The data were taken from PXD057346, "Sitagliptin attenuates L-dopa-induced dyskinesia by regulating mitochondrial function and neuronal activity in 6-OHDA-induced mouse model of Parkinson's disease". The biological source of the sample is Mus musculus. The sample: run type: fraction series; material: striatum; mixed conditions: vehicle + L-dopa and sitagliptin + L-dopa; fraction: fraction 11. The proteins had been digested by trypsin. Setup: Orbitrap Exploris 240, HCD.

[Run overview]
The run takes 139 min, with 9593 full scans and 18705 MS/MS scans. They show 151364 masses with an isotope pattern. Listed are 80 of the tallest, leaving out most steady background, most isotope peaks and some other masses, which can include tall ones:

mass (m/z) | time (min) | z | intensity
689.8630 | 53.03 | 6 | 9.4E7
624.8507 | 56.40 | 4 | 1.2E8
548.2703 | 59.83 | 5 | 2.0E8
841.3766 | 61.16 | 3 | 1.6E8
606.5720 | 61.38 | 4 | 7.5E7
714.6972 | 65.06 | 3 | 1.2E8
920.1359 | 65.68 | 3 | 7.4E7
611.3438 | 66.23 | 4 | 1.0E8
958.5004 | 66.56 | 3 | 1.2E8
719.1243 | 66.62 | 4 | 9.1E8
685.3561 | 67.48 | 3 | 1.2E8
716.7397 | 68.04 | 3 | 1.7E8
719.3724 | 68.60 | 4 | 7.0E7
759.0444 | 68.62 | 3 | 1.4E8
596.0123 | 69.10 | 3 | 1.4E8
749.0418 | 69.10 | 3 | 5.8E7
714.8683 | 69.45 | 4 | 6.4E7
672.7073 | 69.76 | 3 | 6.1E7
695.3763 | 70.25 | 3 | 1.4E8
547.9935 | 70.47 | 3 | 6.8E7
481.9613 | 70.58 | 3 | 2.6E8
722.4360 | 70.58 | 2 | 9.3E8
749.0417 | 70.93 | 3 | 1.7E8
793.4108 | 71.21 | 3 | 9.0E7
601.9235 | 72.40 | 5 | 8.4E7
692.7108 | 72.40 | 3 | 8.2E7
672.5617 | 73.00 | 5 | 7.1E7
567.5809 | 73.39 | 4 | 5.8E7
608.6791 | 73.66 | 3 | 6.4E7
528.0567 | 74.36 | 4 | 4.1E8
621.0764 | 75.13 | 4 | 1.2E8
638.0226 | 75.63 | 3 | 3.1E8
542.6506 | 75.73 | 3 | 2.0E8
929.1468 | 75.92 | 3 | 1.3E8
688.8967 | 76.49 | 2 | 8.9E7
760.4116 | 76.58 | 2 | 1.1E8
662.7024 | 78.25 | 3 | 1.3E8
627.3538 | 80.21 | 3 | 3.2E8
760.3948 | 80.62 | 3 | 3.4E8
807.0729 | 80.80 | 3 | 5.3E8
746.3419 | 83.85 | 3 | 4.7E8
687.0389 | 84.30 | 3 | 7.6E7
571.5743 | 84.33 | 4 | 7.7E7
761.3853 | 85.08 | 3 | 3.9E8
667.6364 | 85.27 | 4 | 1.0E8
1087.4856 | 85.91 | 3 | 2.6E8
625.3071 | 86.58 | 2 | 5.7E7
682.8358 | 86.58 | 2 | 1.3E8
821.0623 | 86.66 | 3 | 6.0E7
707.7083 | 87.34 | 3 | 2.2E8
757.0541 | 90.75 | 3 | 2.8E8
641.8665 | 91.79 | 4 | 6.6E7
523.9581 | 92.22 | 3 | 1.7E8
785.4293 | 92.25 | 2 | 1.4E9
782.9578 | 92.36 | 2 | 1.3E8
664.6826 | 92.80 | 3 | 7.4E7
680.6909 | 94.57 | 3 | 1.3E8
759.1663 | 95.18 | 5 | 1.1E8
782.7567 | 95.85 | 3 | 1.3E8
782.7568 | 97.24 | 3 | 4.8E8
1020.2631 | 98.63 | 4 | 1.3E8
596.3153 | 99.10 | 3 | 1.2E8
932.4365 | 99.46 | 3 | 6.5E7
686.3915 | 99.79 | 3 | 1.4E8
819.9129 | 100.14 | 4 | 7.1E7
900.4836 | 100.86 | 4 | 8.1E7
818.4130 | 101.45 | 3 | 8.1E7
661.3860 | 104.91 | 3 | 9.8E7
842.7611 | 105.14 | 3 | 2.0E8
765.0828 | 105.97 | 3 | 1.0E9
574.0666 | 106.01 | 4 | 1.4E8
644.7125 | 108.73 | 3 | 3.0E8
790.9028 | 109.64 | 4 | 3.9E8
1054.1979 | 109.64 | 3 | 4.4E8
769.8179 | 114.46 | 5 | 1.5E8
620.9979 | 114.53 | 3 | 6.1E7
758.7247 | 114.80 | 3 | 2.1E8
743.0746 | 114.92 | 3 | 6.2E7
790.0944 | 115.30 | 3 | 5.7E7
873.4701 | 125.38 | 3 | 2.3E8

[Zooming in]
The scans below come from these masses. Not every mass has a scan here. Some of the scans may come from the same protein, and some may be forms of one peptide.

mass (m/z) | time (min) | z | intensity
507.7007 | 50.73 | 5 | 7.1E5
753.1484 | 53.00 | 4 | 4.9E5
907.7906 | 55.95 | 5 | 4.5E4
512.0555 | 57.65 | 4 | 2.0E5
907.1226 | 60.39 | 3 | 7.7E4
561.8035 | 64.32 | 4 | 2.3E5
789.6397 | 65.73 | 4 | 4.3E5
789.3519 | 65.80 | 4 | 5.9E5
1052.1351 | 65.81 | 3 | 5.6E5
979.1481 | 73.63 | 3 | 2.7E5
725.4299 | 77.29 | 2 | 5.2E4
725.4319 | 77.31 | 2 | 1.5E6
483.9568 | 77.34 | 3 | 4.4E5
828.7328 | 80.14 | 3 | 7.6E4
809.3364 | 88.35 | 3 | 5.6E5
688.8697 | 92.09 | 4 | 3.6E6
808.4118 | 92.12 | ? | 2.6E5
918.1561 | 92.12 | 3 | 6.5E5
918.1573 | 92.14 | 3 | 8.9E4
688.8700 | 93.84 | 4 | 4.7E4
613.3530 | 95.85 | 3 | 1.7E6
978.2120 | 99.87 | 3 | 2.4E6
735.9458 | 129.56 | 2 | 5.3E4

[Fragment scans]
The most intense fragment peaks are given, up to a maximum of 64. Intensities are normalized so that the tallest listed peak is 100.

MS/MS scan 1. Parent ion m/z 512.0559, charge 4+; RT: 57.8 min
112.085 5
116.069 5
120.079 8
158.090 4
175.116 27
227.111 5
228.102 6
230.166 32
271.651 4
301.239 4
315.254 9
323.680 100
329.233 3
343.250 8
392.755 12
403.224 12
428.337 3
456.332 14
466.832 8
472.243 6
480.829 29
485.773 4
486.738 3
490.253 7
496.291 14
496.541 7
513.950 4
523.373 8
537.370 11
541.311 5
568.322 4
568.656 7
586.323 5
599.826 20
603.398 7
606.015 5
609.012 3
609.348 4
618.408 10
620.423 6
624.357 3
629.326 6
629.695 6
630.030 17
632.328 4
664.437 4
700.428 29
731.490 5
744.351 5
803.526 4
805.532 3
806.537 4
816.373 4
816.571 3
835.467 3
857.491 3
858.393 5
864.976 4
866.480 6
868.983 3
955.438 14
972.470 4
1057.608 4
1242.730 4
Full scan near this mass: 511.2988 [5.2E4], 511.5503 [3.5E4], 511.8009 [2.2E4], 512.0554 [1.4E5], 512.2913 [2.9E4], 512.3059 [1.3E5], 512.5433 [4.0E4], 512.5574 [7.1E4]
Top hit: [+229.1629]-IIFK[+229.1629]LPNDSRVER
Chance of being right: 99%
From: FAS-associated factor 2 (Faf2, Q3TDN2)
Peaks accounted for: immonium R-NH3 = 112.085, immonium F = 120.079, y(1)-NH3 = 158.090, y(1) = 175.116, cleaved tag = 230.166, y(4)-NH3²⁺ = 271.651, a(1) = 315.254, y(5)²⁺ = 323.680, b(1) = 343.250, y(3) = 403.224, a(2) = 428.337, b(2) = 456.332, int SRVE = 472.243, b(4)²⁺ = 480.829, y(8)²⁺ = 486.738, b(5)²⁺ = 537.370, y(4)-H2O = 541.311, y(12)³⁺ = 568.322, y(12)³⁺ iso1 = 568.656, b(3) = 603.398, int IFK[+229.1629] = 618.408, y(5)-NH3 = 629.326, b(8)²⁺ = 700.428, int IFK[+229.1629]L = 731.490, y(6)-NH3 = 744.351, y(7)-NH3 = 858.393, y(8)-NH3 = 955.438, y(8) = 972.470

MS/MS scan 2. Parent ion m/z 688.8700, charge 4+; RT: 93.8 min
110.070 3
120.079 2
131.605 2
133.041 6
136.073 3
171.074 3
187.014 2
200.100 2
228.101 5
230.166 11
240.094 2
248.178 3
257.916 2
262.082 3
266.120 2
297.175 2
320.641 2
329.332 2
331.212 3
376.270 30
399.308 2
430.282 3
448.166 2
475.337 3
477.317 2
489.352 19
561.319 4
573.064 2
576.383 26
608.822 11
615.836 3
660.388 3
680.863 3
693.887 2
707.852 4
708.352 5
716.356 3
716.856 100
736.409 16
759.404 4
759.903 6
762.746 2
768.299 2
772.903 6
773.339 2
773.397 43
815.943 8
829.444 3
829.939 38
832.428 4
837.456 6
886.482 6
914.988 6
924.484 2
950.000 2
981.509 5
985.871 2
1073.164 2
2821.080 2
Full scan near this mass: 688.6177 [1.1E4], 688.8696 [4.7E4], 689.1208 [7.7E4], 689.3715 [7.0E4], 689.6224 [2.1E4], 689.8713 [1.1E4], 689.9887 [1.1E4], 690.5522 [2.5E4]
Top hit: [+229.1629]-TVMVGDRLDTDILLGSTC[+57.0215]SLK[+229.1629]
Chance of being right: 99%
From: Glycerol-3-phosphate phosphatase (Pgp, Q8CHP8)
Peaks accounted for: immonium C(cam) = 133.041, cleaved tag = 230.166, int TC[+57.0215] = 262.082, b(1) = 331.212, y(1) = 376.270, b(2) = 430.282, y(2) = 489.352, b(3) = 561.319, y(3) = 576.383, b(9)²⁺ = 608.822, b(4) = 660.388, b(11)-H2O²⁺ = 707.852, b(11)-NH3²⁺ = 708.352, b(11)²⁺ = 716.856, y(4) = 736.409, y(12)-H2O²⁺ = 759.903, b(12)²⁺ = 773.397, b(13)²⁺ = 829.939, b(6) = 832.428, y(5) = 837.456, b(14)²⁺ = 886.482, b(15)²⁺ = 914.988, y(6) = 924.484, b(16)-NH3²⁺ = 950.000, y(7) = 981.509

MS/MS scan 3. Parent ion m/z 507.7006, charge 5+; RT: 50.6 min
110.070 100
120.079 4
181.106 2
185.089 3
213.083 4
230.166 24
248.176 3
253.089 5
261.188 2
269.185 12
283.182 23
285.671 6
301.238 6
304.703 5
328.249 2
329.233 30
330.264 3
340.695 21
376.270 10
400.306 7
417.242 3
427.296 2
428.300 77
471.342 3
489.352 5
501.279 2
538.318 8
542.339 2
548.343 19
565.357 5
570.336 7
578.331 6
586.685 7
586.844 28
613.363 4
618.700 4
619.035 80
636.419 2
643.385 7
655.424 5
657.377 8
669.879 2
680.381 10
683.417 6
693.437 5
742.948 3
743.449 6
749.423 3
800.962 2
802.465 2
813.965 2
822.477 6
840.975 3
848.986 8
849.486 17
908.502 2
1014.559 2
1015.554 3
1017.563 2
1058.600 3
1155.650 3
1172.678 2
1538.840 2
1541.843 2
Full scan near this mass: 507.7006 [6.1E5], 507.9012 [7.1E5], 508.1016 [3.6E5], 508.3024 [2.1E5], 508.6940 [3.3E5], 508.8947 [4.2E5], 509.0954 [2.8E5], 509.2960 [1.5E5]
Top hit: [+229.1629]-VVHDPDK[+229.1629]LPPREGFLK[+229.1629]
Chance of being right: 99%
From: Mitochondrial inner membrane protein OXA1L (Oxa1l, Q8BGA9)
Peaks accounted for: immonium H = 110.070, immonium F = 120.079, int DP-CO = 185.089, int DP = 213.083, cleaved tag = 230.166, int HD = 253.089, b(3)²⁺ = 283.182, a(1) = 301.238, b(1) = 329.233, b(4)²⁺ = 340.695, y(1) = 376.270, a(2) = 400.306, b(7)³⁺ = 417.242, b(2) = 428.300, y(2)-H2O = 471.342, y(2) = 489.352, y(7)²⁺ = 538.318, y(10)³⁺ = 548.343, b(3) = 565.357, int PDK[+229.1629] = 570.336, y(8)-NH3²⁺ = 578.331, y(11)³⁺ = 586.685, y(8)²⁺ = 586.844, y(12)³⁺ = 619.035, y(3) = 636.419, y(9)²⁺ = 643.385, y(13)³⁺ = 657.377, b(4) = 680.381, int PDK[+229.1629]L = 683.417, y(4) = 693.437, y(5) = 822.477, b(14)-H2O²⁺ = 1014.559, y(7)-NH3 = 1058.600, y(8)-NH3 = 1155.650, y(8) = 1172.678

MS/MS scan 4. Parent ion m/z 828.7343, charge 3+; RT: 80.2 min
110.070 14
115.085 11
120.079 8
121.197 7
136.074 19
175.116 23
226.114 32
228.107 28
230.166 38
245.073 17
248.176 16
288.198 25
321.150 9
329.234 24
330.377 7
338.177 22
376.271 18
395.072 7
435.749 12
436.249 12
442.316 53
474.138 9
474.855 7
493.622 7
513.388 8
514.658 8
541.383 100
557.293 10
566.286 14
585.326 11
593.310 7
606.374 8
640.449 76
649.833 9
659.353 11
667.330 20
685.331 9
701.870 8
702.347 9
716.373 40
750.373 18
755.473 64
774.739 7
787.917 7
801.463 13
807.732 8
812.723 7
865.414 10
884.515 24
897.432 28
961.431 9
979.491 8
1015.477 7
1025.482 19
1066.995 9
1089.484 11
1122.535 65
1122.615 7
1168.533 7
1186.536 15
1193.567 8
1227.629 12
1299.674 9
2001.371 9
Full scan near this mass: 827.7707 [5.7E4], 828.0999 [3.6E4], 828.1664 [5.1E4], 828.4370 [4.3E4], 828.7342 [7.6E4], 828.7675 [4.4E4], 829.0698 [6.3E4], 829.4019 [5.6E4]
Top hit: [+229.1629]-VIVVDENDNAPQFM[+15.9949]TVEYR
Chance of being right: 99%
From: Protocadherin Fat 3 (Fat3, Q8BNA6)
Peaks accounted for: immonium F = 120.079, immonium Y = 136.074, y(1) = 175.116, int PQ = 226.114, cleaved tag = 230.166, int DE = 245.073, y(2)-NH3 = 321.150, b(1) = 329.234, y(2) = 338.177, b(2) = 442.316, int DEND = 474.138, a(3) = 513.388, b(3) = 541.383, y(4) = 566.286, b(4) = 640.449, y(5) = 667.330, b(5) = 755.473, b(6) = 884.515, y(7)-CH4SO = 897.432, y(7) = 961.431, y(8) = 1089.484, y(9)-CH4SO = 1122.535, y(9)-H2O = 1168.533, y(9) = 1186.536, b(9) = 1227.629

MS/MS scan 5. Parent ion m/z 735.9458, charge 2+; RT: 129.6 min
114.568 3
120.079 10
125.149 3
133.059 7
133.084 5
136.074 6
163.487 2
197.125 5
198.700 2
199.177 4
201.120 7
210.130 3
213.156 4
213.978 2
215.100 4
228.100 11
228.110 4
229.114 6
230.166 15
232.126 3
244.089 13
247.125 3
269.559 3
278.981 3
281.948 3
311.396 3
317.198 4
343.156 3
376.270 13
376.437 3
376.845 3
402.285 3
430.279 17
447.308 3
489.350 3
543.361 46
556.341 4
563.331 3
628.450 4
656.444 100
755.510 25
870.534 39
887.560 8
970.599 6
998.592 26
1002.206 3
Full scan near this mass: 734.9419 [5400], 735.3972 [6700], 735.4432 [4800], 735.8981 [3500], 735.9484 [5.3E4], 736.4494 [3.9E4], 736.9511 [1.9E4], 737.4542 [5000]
Top hit: [+229.1629]-SLLLVDQLIDL
Chance of being right: 99%
From: AP2-associated protein kinase 1 (Aak1, Q3UHJ0)
Peaks accounted for: int LV = 213.156, int VD = 215.100, y(2)-H2O = 229.114, cleaved tag = 230.166, int DQ = 244.089, y(2) = 247.125, b(1) = 317.198, int VDQ = 343.156, a(2) = 402.285, b(2) = 430.279, b(3) = 543.361, a(4) = 628.450, b(4) = 656.444, b(5) = 755.510, b(6) = 870.534, a(7) = 970.599, b(7) = 998.592

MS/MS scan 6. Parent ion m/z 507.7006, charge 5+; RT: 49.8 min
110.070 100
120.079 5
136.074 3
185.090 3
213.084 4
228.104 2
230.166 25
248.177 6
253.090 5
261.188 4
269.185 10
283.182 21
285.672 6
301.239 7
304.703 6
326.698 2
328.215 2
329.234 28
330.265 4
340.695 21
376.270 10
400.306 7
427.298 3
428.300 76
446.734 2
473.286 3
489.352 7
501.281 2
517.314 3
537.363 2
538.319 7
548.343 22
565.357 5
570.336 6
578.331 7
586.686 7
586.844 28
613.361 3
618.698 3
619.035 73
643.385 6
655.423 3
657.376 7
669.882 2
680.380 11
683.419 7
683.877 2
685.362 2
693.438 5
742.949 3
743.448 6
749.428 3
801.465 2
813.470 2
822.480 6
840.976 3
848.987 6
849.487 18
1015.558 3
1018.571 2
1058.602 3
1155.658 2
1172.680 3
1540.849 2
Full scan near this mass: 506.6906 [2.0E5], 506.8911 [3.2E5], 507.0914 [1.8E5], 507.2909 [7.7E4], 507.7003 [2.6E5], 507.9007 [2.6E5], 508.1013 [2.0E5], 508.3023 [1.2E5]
The same precursor as scan 3. Shared peaks include that scan's y(7)²⁺, y(8), y(8)²⁺, y(9)²⁺, y(10)³⁺, y(11)³⁺, y(12)³⁺ and y(13)³⁺.
Top hit: [+229.1629]-VVHDPDK[+229.1629]LPPREGFLK[+229.1629]
Chance of being right: 99%
From: Mitochondrial inner membrane protein OXA1L (Oxa1l, Q8BGA9)
Peaks accounted for: immonium H = 110.070, immonium F = 120.079, int DP-CO = 185.090, int DP = 213.084, cleaved tag = 230.166, int HD = 253.090, b(3)²⁺ = 283.182, a(1) = 301.239, b(1) = 329.234, b(4)²⁺ = 340.695, y(1) = 376.270, a(2) = 400.306, b(2) = 428.300, b(6)²⁺ = 446.734, int DK[+229.1629] = 473.286, y(2) = 489.352, a(3) = 537.363, y(7)²⁺ = 538.319, y(10)³⁺ = 548.343, b(3) = 565.357, int PDK[+229.1629] = 570.336, y(8)-NH3²⁺ = 578.331, y(11)³⁺ = 586.686, y(8)²⁺ = 586.844, y(12)³⁺ = 619.035, y(9)²⁺ = 643.385, y(13)³⁺ = 657.376, b(4) = 680.380, int PDK[+229.1629]L = 683.419, int DPDK[+229.1629] = 685.362, y(4) = 693.438, y(5) = 822.480, y(7)-NH3 = 1058.602, y(8)-NH3 = 1155.658, y(8) = 1172.680

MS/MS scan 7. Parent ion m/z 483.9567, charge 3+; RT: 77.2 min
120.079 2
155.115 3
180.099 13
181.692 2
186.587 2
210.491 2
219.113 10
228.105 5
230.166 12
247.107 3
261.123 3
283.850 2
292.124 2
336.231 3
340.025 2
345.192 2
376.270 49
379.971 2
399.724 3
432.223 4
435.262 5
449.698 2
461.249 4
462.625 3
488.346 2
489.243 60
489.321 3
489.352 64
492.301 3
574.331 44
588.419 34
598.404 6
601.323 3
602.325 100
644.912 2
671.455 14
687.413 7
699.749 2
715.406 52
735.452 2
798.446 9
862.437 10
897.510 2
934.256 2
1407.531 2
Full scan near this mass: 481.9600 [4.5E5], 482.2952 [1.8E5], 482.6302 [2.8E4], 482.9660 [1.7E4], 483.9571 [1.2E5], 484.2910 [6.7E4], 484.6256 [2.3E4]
Top hit: [+229.1629]-DSGILM[+15.9949]VLK[+229.1629]
Chance of being right: 99%
From: COX assembly mitochondrial protein homolog (Cmc1, Q9CPZ8)
Peaks accounted for: int M[+15.9949]V-CO = 219.113, cleaved tag = 230.166, int M[+15.9949]V = 247.107, int LM[+15.9949] = 261.123, b(1) = 345.192, y(1) = 376.270, b(2) = 432.223, a(3) = 461.249, parent-CH4SO³⁺ = 462.625, b(3) = 489.243, y(2) = 489.352, a(4) = 574.331, y(3) = 588.419, b(4) = 602.325, y(4)-CH4SO = 671.455, a(5) = 687.413, b(5) = 715.406, y(4) = 735.452, b(6)-CH4SO = 798.446, b(6) = 862.437, b(7)-CH4SO = 897.510

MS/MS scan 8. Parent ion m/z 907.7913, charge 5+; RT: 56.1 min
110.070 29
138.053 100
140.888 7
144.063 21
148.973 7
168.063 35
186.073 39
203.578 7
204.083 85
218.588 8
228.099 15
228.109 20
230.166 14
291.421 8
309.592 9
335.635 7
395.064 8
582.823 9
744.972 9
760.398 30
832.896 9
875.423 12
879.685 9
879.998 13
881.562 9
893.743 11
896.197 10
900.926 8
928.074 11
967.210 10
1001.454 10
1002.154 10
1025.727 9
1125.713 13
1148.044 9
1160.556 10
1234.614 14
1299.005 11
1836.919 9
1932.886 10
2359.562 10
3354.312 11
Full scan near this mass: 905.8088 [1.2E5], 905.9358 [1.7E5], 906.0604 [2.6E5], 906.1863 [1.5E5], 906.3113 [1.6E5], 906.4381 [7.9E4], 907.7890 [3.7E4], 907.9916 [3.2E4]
Top hit: no peptide assigned

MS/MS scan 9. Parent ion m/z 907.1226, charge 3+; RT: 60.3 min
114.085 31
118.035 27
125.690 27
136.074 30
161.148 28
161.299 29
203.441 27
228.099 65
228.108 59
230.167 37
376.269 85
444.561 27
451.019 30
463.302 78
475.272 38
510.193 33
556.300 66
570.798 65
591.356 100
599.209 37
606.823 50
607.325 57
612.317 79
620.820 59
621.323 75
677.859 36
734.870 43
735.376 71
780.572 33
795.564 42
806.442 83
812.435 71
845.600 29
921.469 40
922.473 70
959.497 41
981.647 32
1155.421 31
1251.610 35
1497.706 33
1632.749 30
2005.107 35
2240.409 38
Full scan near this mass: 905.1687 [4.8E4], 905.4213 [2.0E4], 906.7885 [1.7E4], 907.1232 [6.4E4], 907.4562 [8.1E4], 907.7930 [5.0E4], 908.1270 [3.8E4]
Top hit: [+229.1629]-NRSELFYTLN[+0.9840]GSSVDSQQSK[+229.1629]
Chance of being right: 75%
Close rivals: [+229.1629]-N[+0.9840]RSELFYTLNGSSVDSQQSK[+229.1629] - 10%
The site of the modification is ambiguous.
From: Ubiquitin carboxyl-terminal hydrolase CYLD (Cyld, Q80TQ2)
Fragments explained for the leading candidate: immonium Y = 136.074, cleaved tag = 230.167, y(1) = 376.269, y(2) = 463.302, y(3) = 591.356, b(8)²⁺ = 620.820, b(8)²⁺ iso1 = 621.323, b(10)²⁺ = 734.870, b(10)²⁺ iso1 = 735.376, y(5) = 806.442, b(5)-NH3 = 812.435, y(6) = 921.469, b(6)-NH3 = 959.497, y(10) = 1251.610

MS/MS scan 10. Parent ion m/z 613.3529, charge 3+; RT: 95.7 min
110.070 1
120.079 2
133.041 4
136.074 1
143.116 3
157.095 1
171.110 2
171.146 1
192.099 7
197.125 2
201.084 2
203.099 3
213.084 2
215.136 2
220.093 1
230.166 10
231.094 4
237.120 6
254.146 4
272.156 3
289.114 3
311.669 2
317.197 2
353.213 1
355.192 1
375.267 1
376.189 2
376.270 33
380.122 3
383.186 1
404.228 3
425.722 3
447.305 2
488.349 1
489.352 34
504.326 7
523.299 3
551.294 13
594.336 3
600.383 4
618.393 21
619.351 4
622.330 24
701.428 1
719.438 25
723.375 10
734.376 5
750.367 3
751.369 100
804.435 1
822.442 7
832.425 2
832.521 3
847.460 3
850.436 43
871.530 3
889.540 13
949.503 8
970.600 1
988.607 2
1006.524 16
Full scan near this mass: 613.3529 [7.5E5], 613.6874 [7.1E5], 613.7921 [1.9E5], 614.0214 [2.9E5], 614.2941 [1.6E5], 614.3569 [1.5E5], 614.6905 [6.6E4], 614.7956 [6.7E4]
Top hit: [+229.1629]-SSFAEVVGLTELK[+229.1629]
Chance of being right: 99%
From: Protocadherin Fat 3 (Fat3, Q8BNA6)
Peaks accounted for: immonium F = 120.079, int GL-CO = 143.116, int VG = 157.095, int GL = 171.110, int LT-H2O = 197.125, int AE = 201.084, int TE-CO = 203.099, int TE-H2O = 213.084, int LT = 215.136, cleaved tag = 230.166, int TE = 231.094, int GLT-H2O = 254.146, int GLT = 272.156, b(1) = 317.197, y(1) = 376.270, b(2) = 404.228, y(2) = 489.352, a(3) = 523.299, b(3) = 551.294, a(4) = 594.336, y(3)-H2O = 600.383, y(3) = 618.393, b(4) = 622.330, y(4)-H2O = 701.428, y(4) = 719.438, a(5) = 723.375, b(5) = 751.369, a(6) = 822.442, b(6)-H2O = 832.425, y(5) = 832.521, b(6) = 850.436, y(6)-H2O = 871.530, y(6) = 889.540, b(7) = 949.503, y(7)-H2O = 970.600, y(7) = 988.607, b(8) = 1006.524

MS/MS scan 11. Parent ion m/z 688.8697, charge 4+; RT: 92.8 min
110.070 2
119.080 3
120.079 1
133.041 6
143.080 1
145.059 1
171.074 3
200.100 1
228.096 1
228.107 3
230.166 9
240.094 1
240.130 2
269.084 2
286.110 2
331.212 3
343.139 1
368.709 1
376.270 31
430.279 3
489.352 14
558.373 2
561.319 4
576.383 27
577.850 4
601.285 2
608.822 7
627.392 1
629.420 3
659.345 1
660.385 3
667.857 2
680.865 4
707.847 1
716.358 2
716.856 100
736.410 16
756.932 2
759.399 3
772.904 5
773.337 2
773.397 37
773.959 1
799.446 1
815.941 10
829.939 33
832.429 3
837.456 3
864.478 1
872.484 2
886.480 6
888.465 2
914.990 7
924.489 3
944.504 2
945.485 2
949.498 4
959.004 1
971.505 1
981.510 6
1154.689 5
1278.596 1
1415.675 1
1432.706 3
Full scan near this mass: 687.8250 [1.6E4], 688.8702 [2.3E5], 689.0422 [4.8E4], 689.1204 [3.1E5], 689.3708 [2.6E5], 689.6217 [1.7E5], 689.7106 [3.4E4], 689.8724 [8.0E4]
Same precursor as scan 2. Shared peaks include scan 2's b(15)²⁺, y(1), y(2), y(3), y(4), y(5), y(6) and y(7).
Top hit: [+229.1629]-TVMVGDRLDTDILLGSTC[+57.0215]SLK[+229.1629]
Chance of being right: 99%
From: Glycerol-3-phosphate phosphatase (Pgp, Q8CHP8)
Peaks accounted for: immonium C(cam) = 133.041, int GS = 145.059, cleaved tag = 230.166, b(1) = 331.212, y(4)²⁺ = 368.709, y(1) = 376.270, b(2) = 430.279, y(2) = 489.352, y(3)-H2O = 558.373, b(3) = 561.319, y(3) = 576.383, b(9)²⁺ = 608.822, b(10)²⁺ = 659.345, b(4) = 660.385, b(11)-H2O²⁺ = 707.847, b(11)²⁺ = 716.856, y(4) = 736.410, b(12)²⁺ = 773.397, b(13)²⁺ = 829.939, b(6) = 832.429, y(5) = 837.456, b(14)²⁺ = 886.480, b(15)²⁺ = 914.990, y(6) = 924.489, b(16)-H2O²⁺ = 949.498, b(7)-NH3 = 971.505, y(7) = 981.510, b(11)-NH3 = 1415.675, b(11) = 1432.706

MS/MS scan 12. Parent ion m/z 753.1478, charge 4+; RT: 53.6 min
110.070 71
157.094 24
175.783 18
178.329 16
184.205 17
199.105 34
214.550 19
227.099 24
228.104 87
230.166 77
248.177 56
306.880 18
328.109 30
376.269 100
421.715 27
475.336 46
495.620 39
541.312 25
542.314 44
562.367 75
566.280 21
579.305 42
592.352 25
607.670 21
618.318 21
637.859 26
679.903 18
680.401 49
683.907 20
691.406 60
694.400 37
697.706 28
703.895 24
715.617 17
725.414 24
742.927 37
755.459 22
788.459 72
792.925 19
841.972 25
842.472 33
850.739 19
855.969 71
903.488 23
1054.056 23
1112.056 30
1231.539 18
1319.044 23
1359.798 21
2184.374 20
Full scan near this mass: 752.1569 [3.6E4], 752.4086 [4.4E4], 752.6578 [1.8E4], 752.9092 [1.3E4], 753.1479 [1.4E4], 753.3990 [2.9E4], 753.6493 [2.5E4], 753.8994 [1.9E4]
Top hit: [+229.1629]-ERK[+229.1629]LEC[+57.0215]LPPEPSPDDPESVK[+229.1629]
Chance of being right: 99%
From: FAS-associated factor 2 (Faf2, Q3TDN2)
Peaks accounted for: cleaved tag = 230.166, int PDD = 328.109, y(1) = 376.269, y(2) = 475.336, b(8)³⁺ = 495.620, y(3) = 562.367, b(6)²⁺ = 637.859, y(4) = 691.406, b(7)²⁺ = 694.400, b(8)²⁺ = 742.927, y(5) = 788.459, b(10)²⁺ = 855.969, y(6) = 903.488, b(14)²⁺ = 1054.056

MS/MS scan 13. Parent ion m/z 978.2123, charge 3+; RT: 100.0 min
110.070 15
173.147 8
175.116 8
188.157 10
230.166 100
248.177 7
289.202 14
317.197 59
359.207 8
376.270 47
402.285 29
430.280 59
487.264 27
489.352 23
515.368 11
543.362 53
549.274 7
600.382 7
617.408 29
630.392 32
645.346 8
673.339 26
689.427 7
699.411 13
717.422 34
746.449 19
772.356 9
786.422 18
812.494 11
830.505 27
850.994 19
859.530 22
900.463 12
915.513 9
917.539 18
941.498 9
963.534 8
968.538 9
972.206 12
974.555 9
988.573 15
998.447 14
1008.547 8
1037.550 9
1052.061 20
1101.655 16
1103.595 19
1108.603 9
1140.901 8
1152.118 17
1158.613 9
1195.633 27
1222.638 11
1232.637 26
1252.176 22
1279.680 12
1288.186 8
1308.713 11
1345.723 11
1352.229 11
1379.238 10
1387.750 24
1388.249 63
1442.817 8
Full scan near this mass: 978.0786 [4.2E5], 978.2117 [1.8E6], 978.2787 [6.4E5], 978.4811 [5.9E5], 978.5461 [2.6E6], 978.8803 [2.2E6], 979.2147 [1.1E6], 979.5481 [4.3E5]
Top hit: [+229.1629]-SILSSLSGEELQTTRLELEQLK[+229.1629]
Chance of being right: 99%
From: Protein FAM114A2 (Fam114a2, Q8VE88)
Peaks accounted for: cleaved tag = 230.166, a(1) = 289.202, b(1) = 317.197, y(1) = 376.270, a(2) = 402.285, b(2) = 430.280, y(2) = 489.352, a(3) = 515.368, b(3) = 543.362, y(3)-NH3 = 600.382, y(3) = 617.408, b(4) = 630.392, a(5) = 689.427, b(5)-H2O = 699.411, b(5) = 717.422, y(4) = 746.449, b(6)-H2O = 812.494, b(6) = 830.505, y(12)²⁺ = 850.994, y(5) = 859.530, y(13)²⁺ = 915.513, b(7) = 917.539, parent-H2O³⁺ = 972.206, b(8) = 974.555, y(6) = 988.573, y(15)²⁺ = 1008.547, b(17)²⁺ = 1037.550, y(16)²⁺ = 1052.061, y(7) = 1101.655, b(9) = 1103.595, y(17)²⁺ = 1108.603, y(18)²⁺ = 1152.118, b(19)²⁺ = 1158.613, y(19)²⁺ = 1195.633, b(20)²⁺ = 1222.638, b(10) = 1232.637, y(20)²⁺ = 1252.176, y(21)²⁺ = 1308.713, b(11) = 1345.723, y(10)-NH3 = 1442.817

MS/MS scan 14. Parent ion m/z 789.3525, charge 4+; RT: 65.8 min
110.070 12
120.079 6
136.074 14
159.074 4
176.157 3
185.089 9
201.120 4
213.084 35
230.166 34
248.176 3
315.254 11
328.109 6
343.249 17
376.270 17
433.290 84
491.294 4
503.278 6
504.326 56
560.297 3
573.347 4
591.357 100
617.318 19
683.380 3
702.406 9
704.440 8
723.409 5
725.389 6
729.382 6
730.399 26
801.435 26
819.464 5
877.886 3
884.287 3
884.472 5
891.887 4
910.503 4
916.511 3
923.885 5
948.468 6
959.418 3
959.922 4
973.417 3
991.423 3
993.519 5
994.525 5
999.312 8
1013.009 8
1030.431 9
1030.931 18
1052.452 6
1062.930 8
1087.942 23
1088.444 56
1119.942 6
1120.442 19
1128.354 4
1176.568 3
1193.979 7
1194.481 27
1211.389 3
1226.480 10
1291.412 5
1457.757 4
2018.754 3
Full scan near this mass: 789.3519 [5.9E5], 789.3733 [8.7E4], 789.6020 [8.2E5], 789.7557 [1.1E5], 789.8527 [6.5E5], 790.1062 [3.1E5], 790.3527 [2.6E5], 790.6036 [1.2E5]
Top hit: [+229.1629]-IC[+57.0215]GGLAM[+15.9949]YEC[+57.0215]REC[+57.0215]YDDPDISAGK[+229.1629]
Chance of being right: 99%
From: Ubiquitin carboxyl-terminal hydrolase CYLD (Cyld, Q80TQ2)
Peaks accounted for: immonium Y = 136.074, int SA = 159.074, int DP-CO = 185.089, int IS = 201.120, int DP = 213.084, cleaved tag = 230.166, a(1) = 315.254, int DDP = 328.109, b(1) = 343.249, y(1) = 376.270, y(2) = 433.290, b(2) = 503.278, y(3) = 504.326, b(3) = 560.297, y(4)-H2O = 573.347, y(4) = 591.357, b(4) = 617.318, a(5) = 702.406, y(5) = 704.440, b(5) = 730.399, b(6) = 801.435, y(6) = 819.464, b(7)-CH4SO = 884.472, y(7) = 916.511, b(7) = 948.468, b(16)²⁺ = 1119.942, b(9)-CH4SO = 1176.568

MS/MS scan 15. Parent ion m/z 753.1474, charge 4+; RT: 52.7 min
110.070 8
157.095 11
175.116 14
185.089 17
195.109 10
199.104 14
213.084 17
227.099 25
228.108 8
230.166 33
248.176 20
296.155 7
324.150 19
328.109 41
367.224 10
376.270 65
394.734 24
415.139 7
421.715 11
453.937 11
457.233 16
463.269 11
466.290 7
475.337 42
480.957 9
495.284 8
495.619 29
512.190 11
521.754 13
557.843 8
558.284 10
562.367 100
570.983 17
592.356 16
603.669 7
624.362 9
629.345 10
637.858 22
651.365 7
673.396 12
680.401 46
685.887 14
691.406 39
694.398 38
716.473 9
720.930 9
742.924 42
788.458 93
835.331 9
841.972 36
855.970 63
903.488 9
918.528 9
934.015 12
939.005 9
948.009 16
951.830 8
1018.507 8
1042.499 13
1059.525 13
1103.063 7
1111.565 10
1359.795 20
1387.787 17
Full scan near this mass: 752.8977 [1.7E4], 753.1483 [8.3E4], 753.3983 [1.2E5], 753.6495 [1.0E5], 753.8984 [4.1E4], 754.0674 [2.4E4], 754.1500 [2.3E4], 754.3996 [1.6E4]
Same precursor as scan 12. Shared peaks include scan 12's b(8)³⁺, b(10)²⁺, y(1), y(2), y(3), y(4), y(5) and y(6).
Top hit: [+229.1629]-ERK[+229.1629]LEC[+57.0215]LPPEPSPDDPESVK[+229.1629]
Chance of being right: 99%
From: FAS-associated factor 2 (Faf2, Q3TDN2)
Peaks accounted for: int PS-CO = 157.095, int PS = 185.089, int PP = 195.109, int PE-CO = 199.104, int PD = 213.084, int PE = 227.099, cleaved tag = 230.166, int PPE = 324.150, int PDD = 328.109, y(1) = 376.270, y(5)²⁺ = 394.734, int SPDD = 415.139, b(7)³⁺ = 463.269, y(2) = 475.337, b(8)³⁺ = 495.619, int PSPDD = 512.190, b(5)²⁺ = 557.843, y(8)²⁺ = 558.284, y(3) = 562.367, b(10)³⁺ = 570.983, b(6)-NH3²⁺ = 629.345, b(6)²⁺ = 637.858, y(4)-H2O = 673.396, b(7)-NH3²⁺ = 685.887, y(4) = 691.406, b(7)²⁺ = 694.398, b(8)²⁺ = 742.924, y(5) = 788.458, b(10)²⁺ = 855.970, y(6) = 903.488, b(12)-H2O²⁺ = 939.005, b(12)²⁺ = 948.009, y(7) = 1018.507, b(15)²⁺ = 1111.565, a(7) = 1359.795, b(7) = 1387.787

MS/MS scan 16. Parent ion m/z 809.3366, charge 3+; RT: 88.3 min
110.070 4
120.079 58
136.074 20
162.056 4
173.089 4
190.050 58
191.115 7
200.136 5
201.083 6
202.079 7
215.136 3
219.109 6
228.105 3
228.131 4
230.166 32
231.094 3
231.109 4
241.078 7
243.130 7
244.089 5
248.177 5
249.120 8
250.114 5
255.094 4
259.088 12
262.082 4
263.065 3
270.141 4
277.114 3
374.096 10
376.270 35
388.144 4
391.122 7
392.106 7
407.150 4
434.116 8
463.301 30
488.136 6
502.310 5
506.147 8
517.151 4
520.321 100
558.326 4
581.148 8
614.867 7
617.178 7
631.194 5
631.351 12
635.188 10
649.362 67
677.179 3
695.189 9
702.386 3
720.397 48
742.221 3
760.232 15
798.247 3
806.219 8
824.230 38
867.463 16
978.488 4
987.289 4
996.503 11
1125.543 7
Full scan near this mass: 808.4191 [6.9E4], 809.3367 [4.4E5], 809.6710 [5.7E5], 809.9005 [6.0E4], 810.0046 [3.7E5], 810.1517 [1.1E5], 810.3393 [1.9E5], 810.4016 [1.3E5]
Top hit: [+42.0106]-M[+15.9949]EDM[+15.9949]NEYSNIEEFAEGSK[+229.1629]
Chance of being right: 99%
From: Heterogeneous nuclear ribonucleoprotein D-like (Hnrnpdl, Q9Z130)
Peaks accounted for: immonium F = 120.079, immonium Y = 136.074, a(1) = 162.056, int AE-CO = 173.089, b(1) = 190.050, int FA-CO = 191.115, int NI-CO = 200.136, int AE = 201.083, int SN = 202.079, int IE-CO = 215.136, int FA = 219.109, int NI = 228.131, cleaved tag = 230.166, int EE-CO = 231.094, int EE-H2O = 241.078, int IE = 243.130, int NE = 244.089, int EF-CO = 249.120, b(2)-CH4SO = 255.094, int EE = 259.088, int M[+15.9949]N = 262.082, int DM[+15.9949] = 263.065, int EF = 277.114, int EDM[+15.9949]-H2O = 374.096, y(1) = 376.270, int M[+15.9949]NE = 391.122, int EDM[+15.9949] = 392.106, int NEY = 407.150, b(3) = 434.116, y(2) = 463.301, y(3)-H2O = 502.310, int EDM[+15.9949]N = 506.147, b(4)-CH4SO = 517.151, y(3) = 520.321, b(4) = 581.148, b(5)-CH4SO = 631.194, y(4)-H2O = 631.351, y(4) = 649.362, b(5)-H2O = 677.179, b(5) = 695.189, y(5)-H2O = 702.386, y(5) = 720.397, b(6)-CH4SO = 760.232, b(6)-H2O = 806.219, b(6) = 824.230, y(6) = 867.463, y(7)-H2O = 978.488, b(7) = 987.289, y(7) = 996.503, y(8) = 1125.543

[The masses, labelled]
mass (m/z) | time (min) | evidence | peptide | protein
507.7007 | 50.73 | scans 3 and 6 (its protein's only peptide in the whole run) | [+229.1629]-VVHDPDK[+229.1629]LPPREGFLK[+229.1629] | Oxa1l (rests on one peptide)
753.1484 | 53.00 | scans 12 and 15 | [+229.1629]-ERK[+229.1629]LEC[+57.0215]LPPEPSPDDPESVK[+229.1629] | Faf2
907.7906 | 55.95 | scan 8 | unlabelled | -
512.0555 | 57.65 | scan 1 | [+229.1629]-IIFK[+229.1629]LPNDSRVER | Faf2
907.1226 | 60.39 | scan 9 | [+229.1629]-NRSELFYTLN[+0.9840]GSSVDSQQSK[+229.1629] (site uncertain) | Cyld
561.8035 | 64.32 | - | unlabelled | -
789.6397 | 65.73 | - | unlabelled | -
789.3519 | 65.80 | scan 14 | [+229.1629]-IC[+57.0215]GGLAM[+15.9949]YEC[+57.0215]REC[+57.0215]YDDPDISAGK[+229.1629] | Cyld
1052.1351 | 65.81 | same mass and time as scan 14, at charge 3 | [+229.1629]-IC[+57.0215]GGLAM[+15.9949]YEC[+57.0215]REC[+57.0215]YDDPDISAGK[+229.1629] | Cyld
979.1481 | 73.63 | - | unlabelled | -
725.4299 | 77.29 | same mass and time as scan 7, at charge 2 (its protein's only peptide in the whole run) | [+229.1629]-DSGILM[+15.9949]VLK[+229.1629] | Cmc1 (rests on one peptide)
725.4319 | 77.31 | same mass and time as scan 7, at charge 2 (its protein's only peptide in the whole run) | [+229.1629]-DSGILM[+15.9949]VLK[+229.1629] | Cmc1 (rests on one peptide)
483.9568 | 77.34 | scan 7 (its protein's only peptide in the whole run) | [+229.1629]-DSGILM[+15.9949]VLK[+229.1629] | Cmc1 (rests on one peptide)
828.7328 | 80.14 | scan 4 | [+229.1629]-VIVVDENDNAPQFM[+15.9949]TVEYR | Fat3
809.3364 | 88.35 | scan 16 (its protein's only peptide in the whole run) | [+42.0106]-M[+15.9949]EDM[+15.9949]NEYSNIEEFAEGSK[+229.1629] | Hnrnpdl (rests on one peptide)
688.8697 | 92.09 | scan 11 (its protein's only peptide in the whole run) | [+229.1629]-TVMVGDRLDTDILLGSTC[+57.0215]SLK[+229.1629] | Pgp (rests on one peptide)
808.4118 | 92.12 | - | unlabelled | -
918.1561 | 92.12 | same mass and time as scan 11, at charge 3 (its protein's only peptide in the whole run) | [+229.1629]-TVMVGDRLDTDILLGSTC[+57.0215]SLK[+229.1629] | Pgp (rests on one peptide)
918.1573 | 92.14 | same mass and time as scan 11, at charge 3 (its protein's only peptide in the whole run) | [+229.1629]-TVMVGDRLDTDILLGSTC[+57.0215]SLK[+229.1629] | Pgp (rests on one peptide)
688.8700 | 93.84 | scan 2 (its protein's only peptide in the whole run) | [+229.1629]-TVMVGDRLDTDILLGSTC[+57.0215]SLK[+229.1629] | Pgp (rests on one peptide)
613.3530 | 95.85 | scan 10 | [+229.1629]-SSFAEVVGLTELK[+229.1629] | Fat3
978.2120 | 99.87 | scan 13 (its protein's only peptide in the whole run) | [+229.1629]-SILSSLSGEELQTTRLELEQLK[+229.1629] | Fam114a2 (rests on one peptide)
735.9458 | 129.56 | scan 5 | [+229.1629]-SLLLVDQLIDL | Aak1

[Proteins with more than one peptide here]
- Scans 1, 12 and 15: 2 peptides of FAS-associated factor 2 (Faf2, Q3TDN2). These scans cover residues 344-376 of its 445 residues.
- Scans 4 and 10: 2 peptides of Protocadherin Fat 3 (Fat3, Q8BNA6). These scans cover residues 2587-2605 and 4002-4014 of its 4555 residues.
- Scans 9 and 14: 2 peptides of Ubiquitin carboxyl-terminal hydrolase CYLD (Cyld, Q80TQ2). These scans cover residues 347-366 and 786-808 of its 952 residues.